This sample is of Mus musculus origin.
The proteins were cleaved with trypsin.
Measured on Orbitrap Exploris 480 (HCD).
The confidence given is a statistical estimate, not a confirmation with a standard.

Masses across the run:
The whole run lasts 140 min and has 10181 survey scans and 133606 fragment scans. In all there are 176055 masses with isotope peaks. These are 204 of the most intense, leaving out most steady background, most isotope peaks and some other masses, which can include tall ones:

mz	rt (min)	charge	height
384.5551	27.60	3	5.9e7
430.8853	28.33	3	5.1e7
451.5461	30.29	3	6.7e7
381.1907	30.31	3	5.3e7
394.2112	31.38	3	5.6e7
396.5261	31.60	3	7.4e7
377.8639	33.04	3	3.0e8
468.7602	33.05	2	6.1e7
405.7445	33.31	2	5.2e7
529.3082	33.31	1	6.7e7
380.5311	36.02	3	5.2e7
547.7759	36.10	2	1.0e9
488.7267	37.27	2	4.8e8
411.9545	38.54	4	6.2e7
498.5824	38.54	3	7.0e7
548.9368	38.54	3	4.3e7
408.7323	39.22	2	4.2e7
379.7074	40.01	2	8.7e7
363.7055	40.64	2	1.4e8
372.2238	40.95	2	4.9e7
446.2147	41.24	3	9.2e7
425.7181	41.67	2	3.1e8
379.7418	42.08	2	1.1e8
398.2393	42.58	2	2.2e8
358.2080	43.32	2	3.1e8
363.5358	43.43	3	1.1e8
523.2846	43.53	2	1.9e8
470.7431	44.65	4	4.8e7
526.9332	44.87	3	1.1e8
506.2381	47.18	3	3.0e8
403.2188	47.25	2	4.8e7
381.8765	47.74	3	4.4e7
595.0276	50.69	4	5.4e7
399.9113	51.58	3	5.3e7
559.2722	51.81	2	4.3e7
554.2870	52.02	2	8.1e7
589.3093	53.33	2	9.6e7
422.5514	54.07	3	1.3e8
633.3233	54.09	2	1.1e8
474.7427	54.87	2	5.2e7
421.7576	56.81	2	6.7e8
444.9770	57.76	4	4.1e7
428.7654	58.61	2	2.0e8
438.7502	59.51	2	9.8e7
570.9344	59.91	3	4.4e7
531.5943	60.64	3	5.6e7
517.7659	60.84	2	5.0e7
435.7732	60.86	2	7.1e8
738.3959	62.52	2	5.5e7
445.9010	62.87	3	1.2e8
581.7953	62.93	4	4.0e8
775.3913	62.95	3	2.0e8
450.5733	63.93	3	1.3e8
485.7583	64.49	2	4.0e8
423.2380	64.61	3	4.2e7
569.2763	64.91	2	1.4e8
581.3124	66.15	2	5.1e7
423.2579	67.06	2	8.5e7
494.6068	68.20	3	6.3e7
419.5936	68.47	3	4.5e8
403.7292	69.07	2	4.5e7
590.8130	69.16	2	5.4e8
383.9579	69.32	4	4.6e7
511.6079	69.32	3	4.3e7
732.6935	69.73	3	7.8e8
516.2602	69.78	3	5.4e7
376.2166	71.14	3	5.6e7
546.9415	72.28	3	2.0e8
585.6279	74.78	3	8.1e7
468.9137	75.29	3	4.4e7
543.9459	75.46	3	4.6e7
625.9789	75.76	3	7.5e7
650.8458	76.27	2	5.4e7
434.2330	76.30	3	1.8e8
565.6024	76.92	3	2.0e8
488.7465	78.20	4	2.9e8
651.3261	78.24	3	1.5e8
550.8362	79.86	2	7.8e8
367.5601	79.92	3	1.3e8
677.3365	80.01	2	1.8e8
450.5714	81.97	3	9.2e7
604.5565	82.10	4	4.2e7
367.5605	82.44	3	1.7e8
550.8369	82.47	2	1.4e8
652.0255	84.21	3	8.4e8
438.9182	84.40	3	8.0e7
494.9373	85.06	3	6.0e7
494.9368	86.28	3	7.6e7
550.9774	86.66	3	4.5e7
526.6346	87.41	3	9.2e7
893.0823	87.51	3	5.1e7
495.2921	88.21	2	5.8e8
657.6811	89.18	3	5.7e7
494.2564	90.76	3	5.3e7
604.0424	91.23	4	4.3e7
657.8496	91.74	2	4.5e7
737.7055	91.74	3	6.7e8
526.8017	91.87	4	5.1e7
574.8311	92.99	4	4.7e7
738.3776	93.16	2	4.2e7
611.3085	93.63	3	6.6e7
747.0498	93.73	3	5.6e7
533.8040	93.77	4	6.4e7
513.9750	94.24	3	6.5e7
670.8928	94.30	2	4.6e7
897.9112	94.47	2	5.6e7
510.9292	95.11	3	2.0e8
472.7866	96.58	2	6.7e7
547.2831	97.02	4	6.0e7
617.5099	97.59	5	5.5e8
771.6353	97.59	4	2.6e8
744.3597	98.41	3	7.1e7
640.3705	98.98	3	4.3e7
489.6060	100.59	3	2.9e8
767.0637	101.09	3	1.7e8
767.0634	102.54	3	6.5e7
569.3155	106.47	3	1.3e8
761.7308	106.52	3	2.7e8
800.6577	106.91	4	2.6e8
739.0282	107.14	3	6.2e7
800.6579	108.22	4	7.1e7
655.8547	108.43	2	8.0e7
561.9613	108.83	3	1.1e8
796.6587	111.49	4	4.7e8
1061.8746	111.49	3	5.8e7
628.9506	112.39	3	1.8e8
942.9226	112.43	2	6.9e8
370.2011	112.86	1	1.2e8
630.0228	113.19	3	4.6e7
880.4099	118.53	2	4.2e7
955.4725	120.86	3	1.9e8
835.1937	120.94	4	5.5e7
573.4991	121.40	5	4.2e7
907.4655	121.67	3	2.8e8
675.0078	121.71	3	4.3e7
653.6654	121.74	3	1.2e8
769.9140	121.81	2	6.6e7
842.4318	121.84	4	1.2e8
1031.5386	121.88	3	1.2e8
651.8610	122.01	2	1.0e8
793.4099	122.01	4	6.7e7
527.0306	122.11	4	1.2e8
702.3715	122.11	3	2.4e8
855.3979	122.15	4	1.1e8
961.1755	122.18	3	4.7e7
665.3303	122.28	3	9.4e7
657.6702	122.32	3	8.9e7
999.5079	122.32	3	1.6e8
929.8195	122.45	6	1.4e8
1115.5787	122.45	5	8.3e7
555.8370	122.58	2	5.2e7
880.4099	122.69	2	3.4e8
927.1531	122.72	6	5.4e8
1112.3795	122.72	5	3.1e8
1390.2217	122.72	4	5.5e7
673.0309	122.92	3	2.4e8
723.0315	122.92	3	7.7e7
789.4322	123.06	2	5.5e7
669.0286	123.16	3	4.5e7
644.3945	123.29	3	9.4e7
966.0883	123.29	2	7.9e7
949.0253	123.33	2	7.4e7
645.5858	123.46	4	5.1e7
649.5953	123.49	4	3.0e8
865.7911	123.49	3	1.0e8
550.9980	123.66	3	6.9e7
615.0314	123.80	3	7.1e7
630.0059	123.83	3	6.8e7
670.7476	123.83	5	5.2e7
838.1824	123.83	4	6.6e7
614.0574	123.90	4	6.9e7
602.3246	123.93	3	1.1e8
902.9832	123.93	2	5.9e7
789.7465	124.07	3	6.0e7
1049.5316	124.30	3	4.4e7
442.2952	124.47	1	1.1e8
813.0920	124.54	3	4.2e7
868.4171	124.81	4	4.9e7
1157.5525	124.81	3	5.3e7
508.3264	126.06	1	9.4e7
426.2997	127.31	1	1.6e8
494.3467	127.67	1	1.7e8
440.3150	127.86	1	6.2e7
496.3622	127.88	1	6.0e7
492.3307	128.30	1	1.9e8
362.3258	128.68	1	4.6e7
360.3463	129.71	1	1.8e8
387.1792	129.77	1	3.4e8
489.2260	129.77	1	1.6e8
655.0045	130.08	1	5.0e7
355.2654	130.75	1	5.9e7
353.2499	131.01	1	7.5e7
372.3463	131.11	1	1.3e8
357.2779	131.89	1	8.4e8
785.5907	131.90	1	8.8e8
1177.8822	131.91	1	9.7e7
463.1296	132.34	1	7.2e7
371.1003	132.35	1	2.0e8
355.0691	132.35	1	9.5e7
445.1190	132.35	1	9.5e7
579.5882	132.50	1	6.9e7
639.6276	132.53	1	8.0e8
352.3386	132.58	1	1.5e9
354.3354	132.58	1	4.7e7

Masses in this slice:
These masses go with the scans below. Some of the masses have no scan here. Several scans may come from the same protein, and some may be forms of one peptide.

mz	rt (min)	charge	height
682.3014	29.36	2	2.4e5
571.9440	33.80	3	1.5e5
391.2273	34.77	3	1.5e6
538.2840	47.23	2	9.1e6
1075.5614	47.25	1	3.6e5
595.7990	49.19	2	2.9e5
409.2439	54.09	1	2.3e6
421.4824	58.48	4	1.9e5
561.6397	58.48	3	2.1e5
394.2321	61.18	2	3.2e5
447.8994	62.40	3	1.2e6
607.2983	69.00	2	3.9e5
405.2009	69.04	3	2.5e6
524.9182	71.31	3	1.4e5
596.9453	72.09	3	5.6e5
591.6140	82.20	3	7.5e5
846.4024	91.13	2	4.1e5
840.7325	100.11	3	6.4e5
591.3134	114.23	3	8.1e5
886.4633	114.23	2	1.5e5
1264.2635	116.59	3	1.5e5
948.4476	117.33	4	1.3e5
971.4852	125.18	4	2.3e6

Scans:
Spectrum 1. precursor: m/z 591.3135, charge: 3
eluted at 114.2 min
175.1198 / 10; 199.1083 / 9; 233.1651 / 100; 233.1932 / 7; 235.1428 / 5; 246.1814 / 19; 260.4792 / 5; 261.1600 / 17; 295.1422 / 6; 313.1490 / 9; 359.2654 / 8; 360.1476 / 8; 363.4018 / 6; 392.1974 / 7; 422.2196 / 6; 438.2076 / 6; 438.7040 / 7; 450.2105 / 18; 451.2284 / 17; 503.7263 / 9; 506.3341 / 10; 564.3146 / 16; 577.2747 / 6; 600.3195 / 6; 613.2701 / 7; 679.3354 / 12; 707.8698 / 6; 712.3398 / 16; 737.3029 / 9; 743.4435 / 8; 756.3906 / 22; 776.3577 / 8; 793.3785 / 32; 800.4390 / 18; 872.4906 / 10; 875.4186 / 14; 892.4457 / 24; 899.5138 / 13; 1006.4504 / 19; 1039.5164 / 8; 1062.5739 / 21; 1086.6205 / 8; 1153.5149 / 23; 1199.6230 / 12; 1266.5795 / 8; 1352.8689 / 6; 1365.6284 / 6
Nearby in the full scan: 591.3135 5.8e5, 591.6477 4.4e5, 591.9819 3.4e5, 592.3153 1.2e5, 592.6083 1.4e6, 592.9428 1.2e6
Marked peaks:
  246.1814 y2
  359.2654 y3
  506.3341 y4
  800.4390 y6
  899.5138 y7
  1062.5739 y8
  1199.6230 y9
  600.3195 y9 2+
  707.8698 y11 2+
  756.3906 y12 2+
  261.1600 b2
  233.1651 a2
  295.1422 PSQ-H2O internal
  313.1490 PSQ internal
  450.2105 PSQH internal
  613.2701 PSQHY internal
  712.3398 PSQHYV internal
ID: FIPSQHYVYMFLVK
Probability correct: 0.99

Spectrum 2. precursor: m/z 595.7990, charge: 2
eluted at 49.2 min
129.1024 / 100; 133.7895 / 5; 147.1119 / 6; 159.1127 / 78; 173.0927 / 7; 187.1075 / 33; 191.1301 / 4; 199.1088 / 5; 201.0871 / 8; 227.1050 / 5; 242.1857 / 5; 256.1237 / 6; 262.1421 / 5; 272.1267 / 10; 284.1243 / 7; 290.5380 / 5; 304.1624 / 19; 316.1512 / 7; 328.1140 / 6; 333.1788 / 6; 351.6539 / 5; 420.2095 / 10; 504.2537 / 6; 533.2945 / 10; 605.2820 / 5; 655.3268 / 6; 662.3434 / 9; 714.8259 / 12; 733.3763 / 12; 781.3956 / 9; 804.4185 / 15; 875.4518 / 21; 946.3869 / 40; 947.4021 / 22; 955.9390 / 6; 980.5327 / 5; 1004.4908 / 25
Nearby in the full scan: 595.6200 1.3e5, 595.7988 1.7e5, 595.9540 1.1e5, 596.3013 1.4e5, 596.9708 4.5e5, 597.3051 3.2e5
Marked peaks:
  262.1421 y2
  333.1788 y3
  420.2095 y4
  533.2945 y5
  662.3434 y6
  733.3763 y7
  804.4185 y8
  875.4518 y9
  1004.4908 y10
  187.1075 b2
  316.1512 b3
  159.1127 a2
  173.0927 EA-CO internal
  201.0871 EA internal
  272.1267 EAA internal
ID: SVEAAAELSAKD
Probability correct: 0.99

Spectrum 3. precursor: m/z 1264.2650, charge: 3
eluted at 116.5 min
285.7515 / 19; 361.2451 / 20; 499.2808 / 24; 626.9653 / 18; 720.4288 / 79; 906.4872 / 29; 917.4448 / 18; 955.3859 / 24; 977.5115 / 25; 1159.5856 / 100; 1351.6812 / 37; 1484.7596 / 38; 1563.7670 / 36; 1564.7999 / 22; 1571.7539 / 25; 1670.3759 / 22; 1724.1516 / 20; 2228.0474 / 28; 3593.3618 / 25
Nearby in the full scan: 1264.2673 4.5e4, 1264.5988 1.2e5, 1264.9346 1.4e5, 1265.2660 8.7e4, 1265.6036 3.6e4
Marked peaks:
  361.2451 y3
  720.4288 y6
  906.4872 y8
  977.5115 y9
  1351.6812 y12
  1563.7670 y14
  499.2808 b4
  917.4448 b8
  1159.5856 b10
  1484.7596 b13
  1571.7539 b14
  2228.0474 b20
ID: RGWVPASYLEPLDSPDEAEDPDPNYAGEPYVTIK
Probability correct: 0.90

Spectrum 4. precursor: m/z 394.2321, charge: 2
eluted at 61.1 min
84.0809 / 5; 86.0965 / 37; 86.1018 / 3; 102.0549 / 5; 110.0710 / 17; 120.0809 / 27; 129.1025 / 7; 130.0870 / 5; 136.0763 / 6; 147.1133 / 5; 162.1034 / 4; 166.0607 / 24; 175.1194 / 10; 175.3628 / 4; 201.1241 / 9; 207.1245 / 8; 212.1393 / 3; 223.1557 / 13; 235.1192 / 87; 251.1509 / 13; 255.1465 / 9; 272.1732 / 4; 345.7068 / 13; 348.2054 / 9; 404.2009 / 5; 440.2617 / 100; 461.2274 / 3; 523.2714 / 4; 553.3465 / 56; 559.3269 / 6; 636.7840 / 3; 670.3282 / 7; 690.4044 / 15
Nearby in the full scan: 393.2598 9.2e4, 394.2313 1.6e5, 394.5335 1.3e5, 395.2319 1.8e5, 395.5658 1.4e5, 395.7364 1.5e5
Marked peaks:
  175.1194 y1
  272.1732 y2
  440.2617 y4
  553.3465 y5
  690.4044 y6
  345.7068 y6 2+
  235.1192 b2
  348.2054 b3
  255.1465 y2-NH3
  207.1245 a2
  223.1557 HL-CO internal
  251.1509 HL internal
  86.0965 imm L/I
  110.0710 imm H
ID: PHLPAPR
Probability correct: 0.98

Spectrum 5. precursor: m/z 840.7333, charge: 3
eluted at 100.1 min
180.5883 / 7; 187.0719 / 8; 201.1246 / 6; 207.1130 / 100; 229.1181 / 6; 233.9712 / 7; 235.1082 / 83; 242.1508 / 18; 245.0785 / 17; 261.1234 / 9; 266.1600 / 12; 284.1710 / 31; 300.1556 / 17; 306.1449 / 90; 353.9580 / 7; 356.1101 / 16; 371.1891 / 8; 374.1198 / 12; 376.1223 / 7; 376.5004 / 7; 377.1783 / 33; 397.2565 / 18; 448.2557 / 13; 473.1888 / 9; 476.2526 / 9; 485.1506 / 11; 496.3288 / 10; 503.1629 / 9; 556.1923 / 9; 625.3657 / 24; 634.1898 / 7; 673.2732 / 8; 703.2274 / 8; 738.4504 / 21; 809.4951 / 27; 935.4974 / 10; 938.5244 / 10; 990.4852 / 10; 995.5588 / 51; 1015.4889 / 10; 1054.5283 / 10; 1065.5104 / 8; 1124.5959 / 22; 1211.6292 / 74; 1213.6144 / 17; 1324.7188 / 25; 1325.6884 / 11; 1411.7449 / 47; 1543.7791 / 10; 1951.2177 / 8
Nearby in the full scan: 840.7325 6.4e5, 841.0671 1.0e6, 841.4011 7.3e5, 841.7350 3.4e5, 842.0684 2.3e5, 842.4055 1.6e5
Marked peaks:
  284.1710 y2
  397.2565 y3
  496.3288 y4
  625.3657 y5
  738.4504 y6
  809.4951 y7
  938.5244 y8
  995.5588 y9
  1124.5959 y10
  1211.6292 y11
  1324.7188 y12
  1411.7449 y13
  235.1082 b2
  306.1449 b3
  377.1783 b4
  476.2526 b5
  266.1600 y2-H2O
  207.1130 a2
  448.2557 a5
  187.0719 EG internal
  201.1246 SL internal
  229.1181 VE internal
  242.1508 AAV internal
  245.0785 ED internal
  300.1556 AVE internal
  356.1101 EED-H2O internal
  374.1198 EED internal
  473.1888 VEED internal
  503.1629 EEDE internal
ID: AYAAVEEDEMSLSEGEAIEVIHK
Probability correct: 0.99

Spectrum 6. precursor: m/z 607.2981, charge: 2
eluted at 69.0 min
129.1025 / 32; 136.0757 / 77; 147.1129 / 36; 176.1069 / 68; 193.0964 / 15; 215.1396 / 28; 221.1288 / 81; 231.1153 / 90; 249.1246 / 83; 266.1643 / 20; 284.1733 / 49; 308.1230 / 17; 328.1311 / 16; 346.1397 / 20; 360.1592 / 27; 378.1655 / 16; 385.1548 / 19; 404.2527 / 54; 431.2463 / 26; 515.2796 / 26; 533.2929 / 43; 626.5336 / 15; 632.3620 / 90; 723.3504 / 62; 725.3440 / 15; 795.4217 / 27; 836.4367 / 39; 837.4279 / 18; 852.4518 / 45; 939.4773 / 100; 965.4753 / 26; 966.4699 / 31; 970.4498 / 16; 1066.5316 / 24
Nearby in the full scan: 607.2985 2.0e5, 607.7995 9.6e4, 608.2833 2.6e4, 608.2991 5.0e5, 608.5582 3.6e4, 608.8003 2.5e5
Marked peaks:
  147.1129 y1
  284.1733 y2
  431.2463 y3
  723.3504 y5
  836.4367 y6
  965.4753 y7
  1066.5316 y8
  249.1246 b2
  378.1655 b3
  129.1025 y1-H2O
  266.1643 y2-H2O
  231.1153 b2-H2O
  360.1592 b3-H2O
  221.1288 a2
  136.0757 imm Y
  966.4699 y7 isotope
ID: FTEIYEFHK
Probability correct: 0.99
Probable co-eluting peptide: EFSGYVESGLK/2 at m/z 608.30, with y4 404.2527, y5 533.2929, y6 632.3620, y8 852.4518, y9 939.4773

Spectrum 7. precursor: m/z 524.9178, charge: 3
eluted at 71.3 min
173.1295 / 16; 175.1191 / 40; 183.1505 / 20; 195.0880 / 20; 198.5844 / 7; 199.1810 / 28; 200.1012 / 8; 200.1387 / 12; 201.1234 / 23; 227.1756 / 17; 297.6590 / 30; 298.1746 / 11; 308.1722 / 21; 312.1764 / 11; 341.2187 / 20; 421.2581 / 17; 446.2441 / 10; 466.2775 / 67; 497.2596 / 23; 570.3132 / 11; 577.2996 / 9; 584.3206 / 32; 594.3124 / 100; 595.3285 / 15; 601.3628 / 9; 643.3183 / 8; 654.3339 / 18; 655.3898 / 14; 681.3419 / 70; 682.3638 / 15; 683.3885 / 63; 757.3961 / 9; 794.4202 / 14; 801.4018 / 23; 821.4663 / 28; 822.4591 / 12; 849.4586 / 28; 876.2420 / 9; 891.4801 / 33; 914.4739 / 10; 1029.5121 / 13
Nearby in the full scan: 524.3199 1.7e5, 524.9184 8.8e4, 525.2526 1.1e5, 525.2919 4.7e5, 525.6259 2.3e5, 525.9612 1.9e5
Marked peaks:
  175.1191 y1
  312.1764 y2
  654.3339 y5
  801.4018 y6
  914.4739 y7
  1029.5121 y8
  200.1012 b3
ID: AAGADGTDLFNEVHR
Probability correct: 0.90
Probable co-eluting peptide: GHLLYVPLSPGQHR/3 at m/z 525.29, with b2 195.0880, b3 308.1722, b4 421.2581, y4 497.2596, b5 584.3206, y5 594.3124, y6 681.3419, b6 683.3885, y8 891.4801

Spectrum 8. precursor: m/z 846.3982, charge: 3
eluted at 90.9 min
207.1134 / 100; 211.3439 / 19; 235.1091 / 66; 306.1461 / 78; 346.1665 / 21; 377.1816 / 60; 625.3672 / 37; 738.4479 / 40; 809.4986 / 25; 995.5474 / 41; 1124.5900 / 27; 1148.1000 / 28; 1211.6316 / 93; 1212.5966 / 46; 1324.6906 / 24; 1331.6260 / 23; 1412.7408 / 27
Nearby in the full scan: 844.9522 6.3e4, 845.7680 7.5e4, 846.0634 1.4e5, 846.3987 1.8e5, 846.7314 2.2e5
Marked peaks:
  625.3672 y5
  738.4479 y6
  809.4986 y7
  995.5474 y9
  1124.5900 y10
  1211.6316 y11
  1324.6906 y12
  235.1091 b2
  306.1461 b3
  377.1816 b4
  207.1134 a2
ID: AYAAVEEDEM(ox)SLSEGEAIEVIHK at M+1
Probability correct: 0.90

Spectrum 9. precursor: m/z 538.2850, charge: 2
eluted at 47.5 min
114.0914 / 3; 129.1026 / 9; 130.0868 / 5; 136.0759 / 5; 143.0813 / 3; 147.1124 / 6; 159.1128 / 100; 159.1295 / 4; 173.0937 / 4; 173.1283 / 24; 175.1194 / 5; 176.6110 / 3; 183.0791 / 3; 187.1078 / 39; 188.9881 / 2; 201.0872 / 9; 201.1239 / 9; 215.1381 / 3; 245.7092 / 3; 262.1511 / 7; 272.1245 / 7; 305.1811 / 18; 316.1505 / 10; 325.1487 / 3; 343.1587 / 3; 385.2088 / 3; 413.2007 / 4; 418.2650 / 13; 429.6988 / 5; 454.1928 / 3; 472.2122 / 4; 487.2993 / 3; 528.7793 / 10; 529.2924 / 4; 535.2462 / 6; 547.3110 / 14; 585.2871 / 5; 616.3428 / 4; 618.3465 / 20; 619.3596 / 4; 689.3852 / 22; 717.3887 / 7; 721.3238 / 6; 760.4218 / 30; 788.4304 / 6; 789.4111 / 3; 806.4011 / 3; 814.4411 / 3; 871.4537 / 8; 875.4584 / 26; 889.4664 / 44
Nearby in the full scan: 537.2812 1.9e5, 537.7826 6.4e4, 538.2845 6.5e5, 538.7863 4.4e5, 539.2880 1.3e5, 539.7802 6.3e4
Relative to scan 2, this peptide measures about 115.03 Da lighter. The peaks in common include that scan's b2 and b3. Shifted by that mass: that scan's y2 to 147.1124 (y1 here), y4 to 305.1811 (y3 here), y5 to 418.2650 (y4 here), y6 to 547.3110 (y5 here), y7 to 618.3465 (y6 here).
Marked peaks:
  147.1124 y1
  305.1811 y3
  418.2650 y4
  547.3110 y5
  618.3465 y6
  689.3852 y7
  760.4218 y8
  889.4664 y9
  187.1078 b2
  316.1505 b3
  129.1026 y1-H2O
  130.0868 y1-NH3
  201.1239 y2-NH3
  529.2924 y5-H2O
  871.4537 y9-H2O
  159.1128 a2
  143.0813 AA internal
  173.0937 EA-CO internal
  201.0872 EA internal
  272.1245 EAA internal
  343.1587 EAAA internal
  385.2088 AAEL internal
ID: SVEAAAELSAK
Probability correct: 0.99

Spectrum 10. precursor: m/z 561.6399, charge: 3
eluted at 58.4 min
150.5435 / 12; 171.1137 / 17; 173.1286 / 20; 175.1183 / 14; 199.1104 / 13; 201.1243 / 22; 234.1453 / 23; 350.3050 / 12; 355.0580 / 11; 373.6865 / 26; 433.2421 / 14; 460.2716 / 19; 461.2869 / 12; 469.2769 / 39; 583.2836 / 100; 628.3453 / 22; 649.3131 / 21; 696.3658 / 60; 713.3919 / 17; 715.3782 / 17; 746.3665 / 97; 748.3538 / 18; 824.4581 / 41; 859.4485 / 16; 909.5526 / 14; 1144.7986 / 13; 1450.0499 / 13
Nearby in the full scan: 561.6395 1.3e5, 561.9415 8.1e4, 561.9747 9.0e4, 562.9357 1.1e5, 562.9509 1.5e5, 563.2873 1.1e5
Marked peaks:
  433.2421 y4
  649.3131 y6
  746.3665 y7
  373.6865 y7 2+
  859.4485 y8
  583.2836 b5
  696.3658 b6
  824.4581 b7
  469.2769 b8 2+
  201.1243 y2-NH3
  460.2716 b8-H2O 2+
ID: VRPDDLKLPTDSQAK
Probability correct: 0.90

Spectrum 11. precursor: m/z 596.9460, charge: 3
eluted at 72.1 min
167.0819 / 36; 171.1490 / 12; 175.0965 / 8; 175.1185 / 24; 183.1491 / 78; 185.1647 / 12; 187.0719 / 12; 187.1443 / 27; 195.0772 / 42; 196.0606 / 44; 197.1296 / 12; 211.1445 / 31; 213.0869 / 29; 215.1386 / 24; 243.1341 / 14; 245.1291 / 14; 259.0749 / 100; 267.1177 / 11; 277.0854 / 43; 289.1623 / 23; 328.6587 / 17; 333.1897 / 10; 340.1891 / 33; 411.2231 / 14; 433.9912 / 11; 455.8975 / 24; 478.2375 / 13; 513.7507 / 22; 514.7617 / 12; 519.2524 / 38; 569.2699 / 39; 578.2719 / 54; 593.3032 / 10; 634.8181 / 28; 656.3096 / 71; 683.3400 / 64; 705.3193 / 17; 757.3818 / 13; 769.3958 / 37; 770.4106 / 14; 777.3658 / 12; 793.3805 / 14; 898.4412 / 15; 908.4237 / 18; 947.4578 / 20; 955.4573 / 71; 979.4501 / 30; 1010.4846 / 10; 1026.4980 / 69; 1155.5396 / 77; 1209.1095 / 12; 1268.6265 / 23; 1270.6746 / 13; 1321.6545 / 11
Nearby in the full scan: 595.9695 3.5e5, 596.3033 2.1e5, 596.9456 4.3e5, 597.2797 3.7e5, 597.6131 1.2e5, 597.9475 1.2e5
Marked peaks:
  175.1185 y1
  289.1623 y2
  519.2524 y4
  656.3096 y5
  328.6587 y5 2+
  769.3958 y6
  898.4412 y7
  955.4573 y8
  478.2375 y8 2+
  1026.4980 y9
  513.7507 y9 2+
  1155.5396 y10
  578.2719 y10 2+
  1268.6265 y11
  634.8181 y11 2+
  683.3400 y12 2+
  455.8975 y12 3+
  277.0854 b2
  569.2699 y10-H2O 2+
  213.0869 b2-CH4SO
  259.0749 b2-H2O
  183.1491 PI-CO internal
  187.0719 GE internal
  211.1445 PI internal
  215.1386 IE-CO internal
  243.1341 IE internal
  245.1291 FP internal
  340.1891 PIE internal
  411.2231 PIEA internal
ID: EM(ox)FPIEAGEIHTENR
Probability correct: 0.99

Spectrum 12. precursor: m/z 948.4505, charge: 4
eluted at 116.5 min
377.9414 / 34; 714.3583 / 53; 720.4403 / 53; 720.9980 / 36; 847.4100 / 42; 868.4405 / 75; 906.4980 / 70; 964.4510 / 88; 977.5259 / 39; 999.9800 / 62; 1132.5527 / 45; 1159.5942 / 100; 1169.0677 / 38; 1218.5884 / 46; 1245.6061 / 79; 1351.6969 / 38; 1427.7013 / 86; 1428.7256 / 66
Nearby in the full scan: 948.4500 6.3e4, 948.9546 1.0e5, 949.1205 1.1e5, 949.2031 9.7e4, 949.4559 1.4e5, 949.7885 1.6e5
The same neutral mass as scan 3, at another charge and at about the same time. The peaks in common include that scan's b10, y8 and y12.
Marked peaks:
  906.4980 y8
  1351.6969 y12
  1159.5942 b10
ID: RGWVPASYLEPLDSPDEAEDPDPNYAGEPYVTIK
Probability correct: 0.60

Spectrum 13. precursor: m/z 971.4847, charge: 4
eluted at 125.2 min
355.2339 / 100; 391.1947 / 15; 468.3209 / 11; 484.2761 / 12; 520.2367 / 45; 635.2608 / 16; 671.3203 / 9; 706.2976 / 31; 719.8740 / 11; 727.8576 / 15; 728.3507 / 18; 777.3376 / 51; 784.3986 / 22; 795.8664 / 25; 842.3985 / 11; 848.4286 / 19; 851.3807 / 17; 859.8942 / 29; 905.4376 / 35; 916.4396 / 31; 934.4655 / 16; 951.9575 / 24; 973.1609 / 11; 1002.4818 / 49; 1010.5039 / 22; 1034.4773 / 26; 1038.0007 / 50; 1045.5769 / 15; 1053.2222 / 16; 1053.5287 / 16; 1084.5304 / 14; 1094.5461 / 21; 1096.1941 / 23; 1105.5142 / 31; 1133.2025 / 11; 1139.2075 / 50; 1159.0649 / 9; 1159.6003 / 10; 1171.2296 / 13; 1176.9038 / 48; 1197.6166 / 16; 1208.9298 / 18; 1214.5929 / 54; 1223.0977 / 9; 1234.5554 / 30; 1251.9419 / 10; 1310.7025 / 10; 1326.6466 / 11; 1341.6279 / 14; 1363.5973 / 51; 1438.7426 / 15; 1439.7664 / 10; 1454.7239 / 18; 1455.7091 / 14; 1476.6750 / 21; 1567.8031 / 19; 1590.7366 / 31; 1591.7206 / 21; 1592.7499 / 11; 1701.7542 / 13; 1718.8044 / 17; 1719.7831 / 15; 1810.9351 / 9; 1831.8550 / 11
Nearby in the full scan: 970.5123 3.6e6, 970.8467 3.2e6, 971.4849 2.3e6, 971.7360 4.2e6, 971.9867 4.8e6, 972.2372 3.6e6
Marked peaks:
  391.1947 y3
  520.2367 y4
  635.2608 y5
  706.2976 y6
  777.3376 y7
  905.4376 y8
  1034.4773 y9
  1105.5142 y10
  1234.5554 y11
  1363.5973 y12
  1476.6750 y13
  1590.7366 y14
  795.8664 y14 2+
  1718.8044 y15
  859.8942 y15 2+
  1831.8550 y16
  916.4396 y16 2+
  951.9575 y17 2+
  1002.4818 y18 2+
  1038.0007 y19 2+
  1094.5461 y20 2+
  1223.0977 y22 2+
  1096.1941 y29 3+
  1139.2075 y30 3+
  1176.9038 y31 3+
  1214.5929 y32 3+
  355.2339 b3
  468.3209 b4
  1310.7025 b11
  1438.7426 b12
  719.8740 b12 2+
  1567.8031 b13
  784.3986 b13 2+
  848.4286 b14 2+
  1701.7542 y15-NH3
  851.3807 y15-NH3 2+
  484.2761 QLLE internal
ID: IQLLEEELDRAQEQLATALQNLEEAEKAADESER
Probability correct: 0.99

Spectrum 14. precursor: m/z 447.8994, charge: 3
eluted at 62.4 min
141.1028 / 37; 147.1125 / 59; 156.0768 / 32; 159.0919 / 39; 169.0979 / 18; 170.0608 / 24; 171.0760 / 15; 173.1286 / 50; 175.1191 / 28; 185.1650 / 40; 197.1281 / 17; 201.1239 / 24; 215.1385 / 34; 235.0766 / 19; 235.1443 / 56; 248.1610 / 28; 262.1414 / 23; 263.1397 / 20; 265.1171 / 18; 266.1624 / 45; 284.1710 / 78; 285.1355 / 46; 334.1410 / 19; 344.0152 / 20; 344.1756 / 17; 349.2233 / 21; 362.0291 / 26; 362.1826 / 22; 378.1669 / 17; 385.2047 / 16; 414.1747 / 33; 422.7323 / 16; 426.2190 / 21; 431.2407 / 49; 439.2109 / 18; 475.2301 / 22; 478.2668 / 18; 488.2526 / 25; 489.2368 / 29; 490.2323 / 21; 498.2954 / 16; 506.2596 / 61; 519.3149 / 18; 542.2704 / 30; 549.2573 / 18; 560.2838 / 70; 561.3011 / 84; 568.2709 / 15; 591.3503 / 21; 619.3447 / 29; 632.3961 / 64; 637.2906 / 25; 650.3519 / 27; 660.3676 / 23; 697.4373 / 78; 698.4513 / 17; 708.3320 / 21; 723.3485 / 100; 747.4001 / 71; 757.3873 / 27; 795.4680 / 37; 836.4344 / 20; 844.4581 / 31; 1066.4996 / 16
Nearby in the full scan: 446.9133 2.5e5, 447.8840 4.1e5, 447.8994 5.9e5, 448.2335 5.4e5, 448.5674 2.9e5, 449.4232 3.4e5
Relative to scan 6, the neutral mass is about 128.09 Da heavier. The peaks in common include that scan's y1, y2, y3, y5 and y6. Moved by the same mass: scan 6's b3 to 506.2596 (b4 here).
Marked peaks:
  147.1125 y1
  284.1710 y2
  431.2407 y3
  560.2838 y4
  723.3485 y5
  362.1826 y5 2+
  836.4344 y6
  506.2596 b4
  619.3447 b5
  266.1624 y2-H2O
  542.2704 y4-H2O
  488.2526 b4-H2O
  489.2368 b4-NH3
  349.2233 a3
  478.2668 a4
  591.3503 a5
  378.1669 FTE internal
  414.1747 EFH internal
ID: KFTEIYEFHK
Probability correct: 0.99

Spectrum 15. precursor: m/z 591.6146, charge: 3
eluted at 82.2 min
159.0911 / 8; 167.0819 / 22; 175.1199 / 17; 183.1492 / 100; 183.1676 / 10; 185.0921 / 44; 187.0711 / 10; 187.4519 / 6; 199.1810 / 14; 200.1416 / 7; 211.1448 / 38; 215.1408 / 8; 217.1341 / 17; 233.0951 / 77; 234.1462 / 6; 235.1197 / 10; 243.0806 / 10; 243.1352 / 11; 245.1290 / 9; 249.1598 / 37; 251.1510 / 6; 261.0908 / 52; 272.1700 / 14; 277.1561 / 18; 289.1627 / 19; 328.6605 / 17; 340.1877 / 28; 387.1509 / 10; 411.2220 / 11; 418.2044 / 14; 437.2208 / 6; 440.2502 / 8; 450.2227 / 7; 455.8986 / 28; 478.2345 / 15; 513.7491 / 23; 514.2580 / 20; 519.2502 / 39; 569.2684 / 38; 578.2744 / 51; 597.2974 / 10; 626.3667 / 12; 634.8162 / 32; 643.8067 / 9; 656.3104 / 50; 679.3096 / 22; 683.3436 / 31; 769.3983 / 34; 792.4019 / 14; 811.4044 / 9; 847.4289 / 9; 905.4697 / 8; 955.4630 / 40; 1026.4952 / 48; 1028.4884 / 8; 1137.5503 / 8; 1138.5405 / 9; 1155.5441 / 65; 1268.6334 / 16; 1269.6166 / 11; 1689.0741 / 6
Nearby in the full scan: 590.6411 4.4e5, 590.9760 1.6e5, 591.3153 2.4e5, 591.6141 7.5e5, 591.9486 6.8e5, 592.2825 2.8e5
Against scan 11, this peptide measures about 15.99 Da lighter. Shared peaks include scan 11's y9, y9 2+, y10, y10 2+, y11, y11 2+, y12 2+ and y12 3+. Shifted by that mass: scan 11's b2 to 261.0908.
Marked peaks:
  175.1199 y1
  289.1627 y2
  418.2044 y3
  519.2502 y4
  656.3104 y5
  328.6605 y5 2+
  769.3983 y6
  955.4630 y8
  478.2345 y8 2+
  1026.4952 y9
  513.7491 y9 2+
  1155.5441 y10
  578.2744 y10 2+
  1268.6334 y11
  634.8162 y11 2+
  683.3436 y12 2+
  455.8986 y12 3+
  261.0908 b2
  569.2684 y10-H2O 2+
  243.0806 b2-H2O
  233.0951 a2
  183.1492 PI-CO internal
  187.0711 GE internal
  211.1448 PI internal
  215.1408 IE-CO internal
  217.1341 FP-CO internal
  243.1352 IE internal
  245.1290 FP internal
  251.1510 IH internal
  340.1877 PIE internal
  387.1509 EAGE internal
  411.2220 PIEA internal
ID: EMFPIEAGEIHTENR
Probability correct: 0.99

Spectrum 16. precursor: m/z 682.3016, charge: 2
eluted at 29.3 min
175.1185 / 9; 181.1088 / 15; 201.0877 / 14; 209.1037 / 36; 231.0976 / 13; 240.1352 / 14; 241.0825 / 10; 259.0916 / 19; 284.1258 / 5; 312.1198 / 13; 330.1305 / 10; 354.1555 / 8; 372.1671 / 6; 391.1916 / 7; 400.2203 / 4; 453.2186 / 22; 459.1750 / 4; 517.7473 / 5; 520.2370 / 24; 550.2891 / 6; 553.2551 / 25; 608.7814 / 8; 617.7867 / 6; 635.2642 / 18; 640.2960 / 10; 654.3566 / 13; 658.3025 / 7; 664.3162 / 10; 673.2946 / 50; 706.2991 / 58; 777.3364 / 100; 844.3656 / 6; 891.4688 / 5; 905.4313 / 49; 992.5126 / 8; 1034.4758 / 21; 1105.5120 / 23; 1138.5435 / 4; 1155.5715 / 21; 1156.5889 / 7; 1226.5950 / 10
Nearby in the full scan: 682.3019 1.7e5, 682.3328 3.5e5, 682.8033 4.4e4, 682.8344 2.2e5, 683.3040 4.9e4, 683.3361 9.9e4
Relative to scan 13, the neutral mass is about 2519.32 Da lighter. Shared peaks include scan 13's y3, y4, y5, y6, y7, y8, y9 and y10.
Marked peaks:
  175.1185 y1
  391.1916 y3
  520.2370 y4
  635.2642 y5
  706.2991 y6
  777.3364 y7
  905.4313 y8
  453.2186 y8 2+
  1034.4758 y9
  517.7473 y9 2+
  1105.5120 y10
  553.2551 y10 2+
  617.7867 y11 2+
  259.0916 b2
  330.1305 b3
  459.1750 b4
  658.3025 b6
  844.3656 b8
  608.7814 y11-H2O 2+
  241.0825 b2-H2O
  312.1198 b3-H2O
  640.2960 b6-H2O
  231.0976 a2
  673.2946 precursor-H2O 2+
  201.0877 EA internal
  400.2203 AEKA internal
ID: EEAEKAADESER
Probability correct: 0.99

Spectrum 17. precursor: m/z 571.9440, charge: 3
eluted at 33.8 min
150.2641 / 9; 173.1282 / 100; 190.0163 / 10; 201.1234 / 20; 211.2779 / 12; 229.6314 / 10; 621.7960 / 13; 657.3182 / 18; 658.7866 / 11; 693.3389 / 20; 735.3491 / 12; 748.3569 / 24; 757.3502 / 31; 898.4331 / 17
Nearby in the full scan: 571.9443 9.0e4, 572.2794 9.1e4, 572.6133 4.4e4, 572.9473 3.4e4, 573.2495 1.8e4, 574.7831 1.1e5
Marked peaks:
  735.3491 y6
  898.4331 y7
  621.7960 y10 2+
  657.3182 y11 2+
  757.3502 y13 2+
  201.1234 b2
  748.3569 y13-H2O 2+
  173.1282 a2
ID: SLEAASEKYSEKEDK
Probability correct: 0.90

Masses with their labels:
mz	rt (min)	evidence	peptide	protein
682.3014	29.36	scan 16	EEAEKAADESER	Tpm4 (or a close relative)
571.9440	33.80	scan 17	SLEAASEKYSEKEDK	Tpm4
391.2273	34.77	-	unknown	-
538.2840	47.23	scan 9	SVEAAAELSAK	Ptms
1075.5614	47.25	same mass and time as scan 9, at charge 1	SVEAAAELSAK	Ptms
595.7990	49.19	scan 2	SVEAAAELSAKD	Ptms
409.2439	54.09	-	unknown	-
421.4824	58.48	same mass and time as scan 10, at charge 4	VRPDDLKLPTDSQAK	Ncf1
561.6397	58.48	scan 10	VRPDDLKLPTDSQAK	Ncf1
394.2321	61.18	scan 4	PHLPAPR	Ncf1
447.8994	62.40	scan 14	KFTEIYEFHK	Ncf1
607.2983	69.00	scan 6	FTEIYEFHK	Ncf1
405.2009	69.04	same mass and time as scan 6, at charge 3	FTEIYEFHK	Ncf1
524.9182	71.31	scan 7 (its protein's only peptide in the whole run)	AAGADGTDLFNEVHR	Cyb5r4 (rests on one peptide)
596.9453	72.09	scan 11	EM(ox)FPIEAGEIHTENR	Ncf1
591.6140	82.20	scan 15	EMFPIEAGEIHTENR	Ncf1
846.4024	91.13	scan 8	AYAAVEEDEM(ox)SLSEGEAIEVIHK at M+1	Ncf1
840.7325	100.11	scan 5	AYAAVEEDEMSLSEGEAIEVIHK	Ncf1
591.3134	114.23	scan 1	FIPSQHYVYMFLVK	Ncf1
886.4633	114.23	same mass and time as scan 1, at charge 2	FIPSQHYVYMFLVK	Ncf1
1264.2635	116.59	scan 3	RGWVPASYLEPLDSPDEAEDPDPNYAGEPYVTIK	Ncf1
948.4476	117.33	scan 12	RGWVPASYLEPLDSPDEAEDPDPNYAGEPYVTIK (uncertain)	Ncf1, if the peptide is right
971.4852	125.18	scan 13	IQLLEEELDRAQEQLATALQNLEEAEKAADESER	Tpm4

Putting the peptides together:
- Scans 1, 3, 4, 5, 6, 8, 10, 11, 14 and 15: 8 peptides of Neutrophil cytosol factor 1 (Ncf1, Q09014). These scans cover residues 18-31, 43-52, 56-70, 73-79, 120-134 and 202-258 of its 390 residues. Scan 12 may belong here too.
- Scans 2 and 9: 2 peptides of Ptms protein (Ptms, Q66JR8). These scans cover residues 114-125 of its 211 residues.
- Scans 13, 16 and 17: 3 peptides of Tropomyosin alpha-4 chain (Tpm4, Q6IRU2). These scans cover residues 56-89 and 170-184 of its 248 residues. 1 of the peptides could also come from a close relative.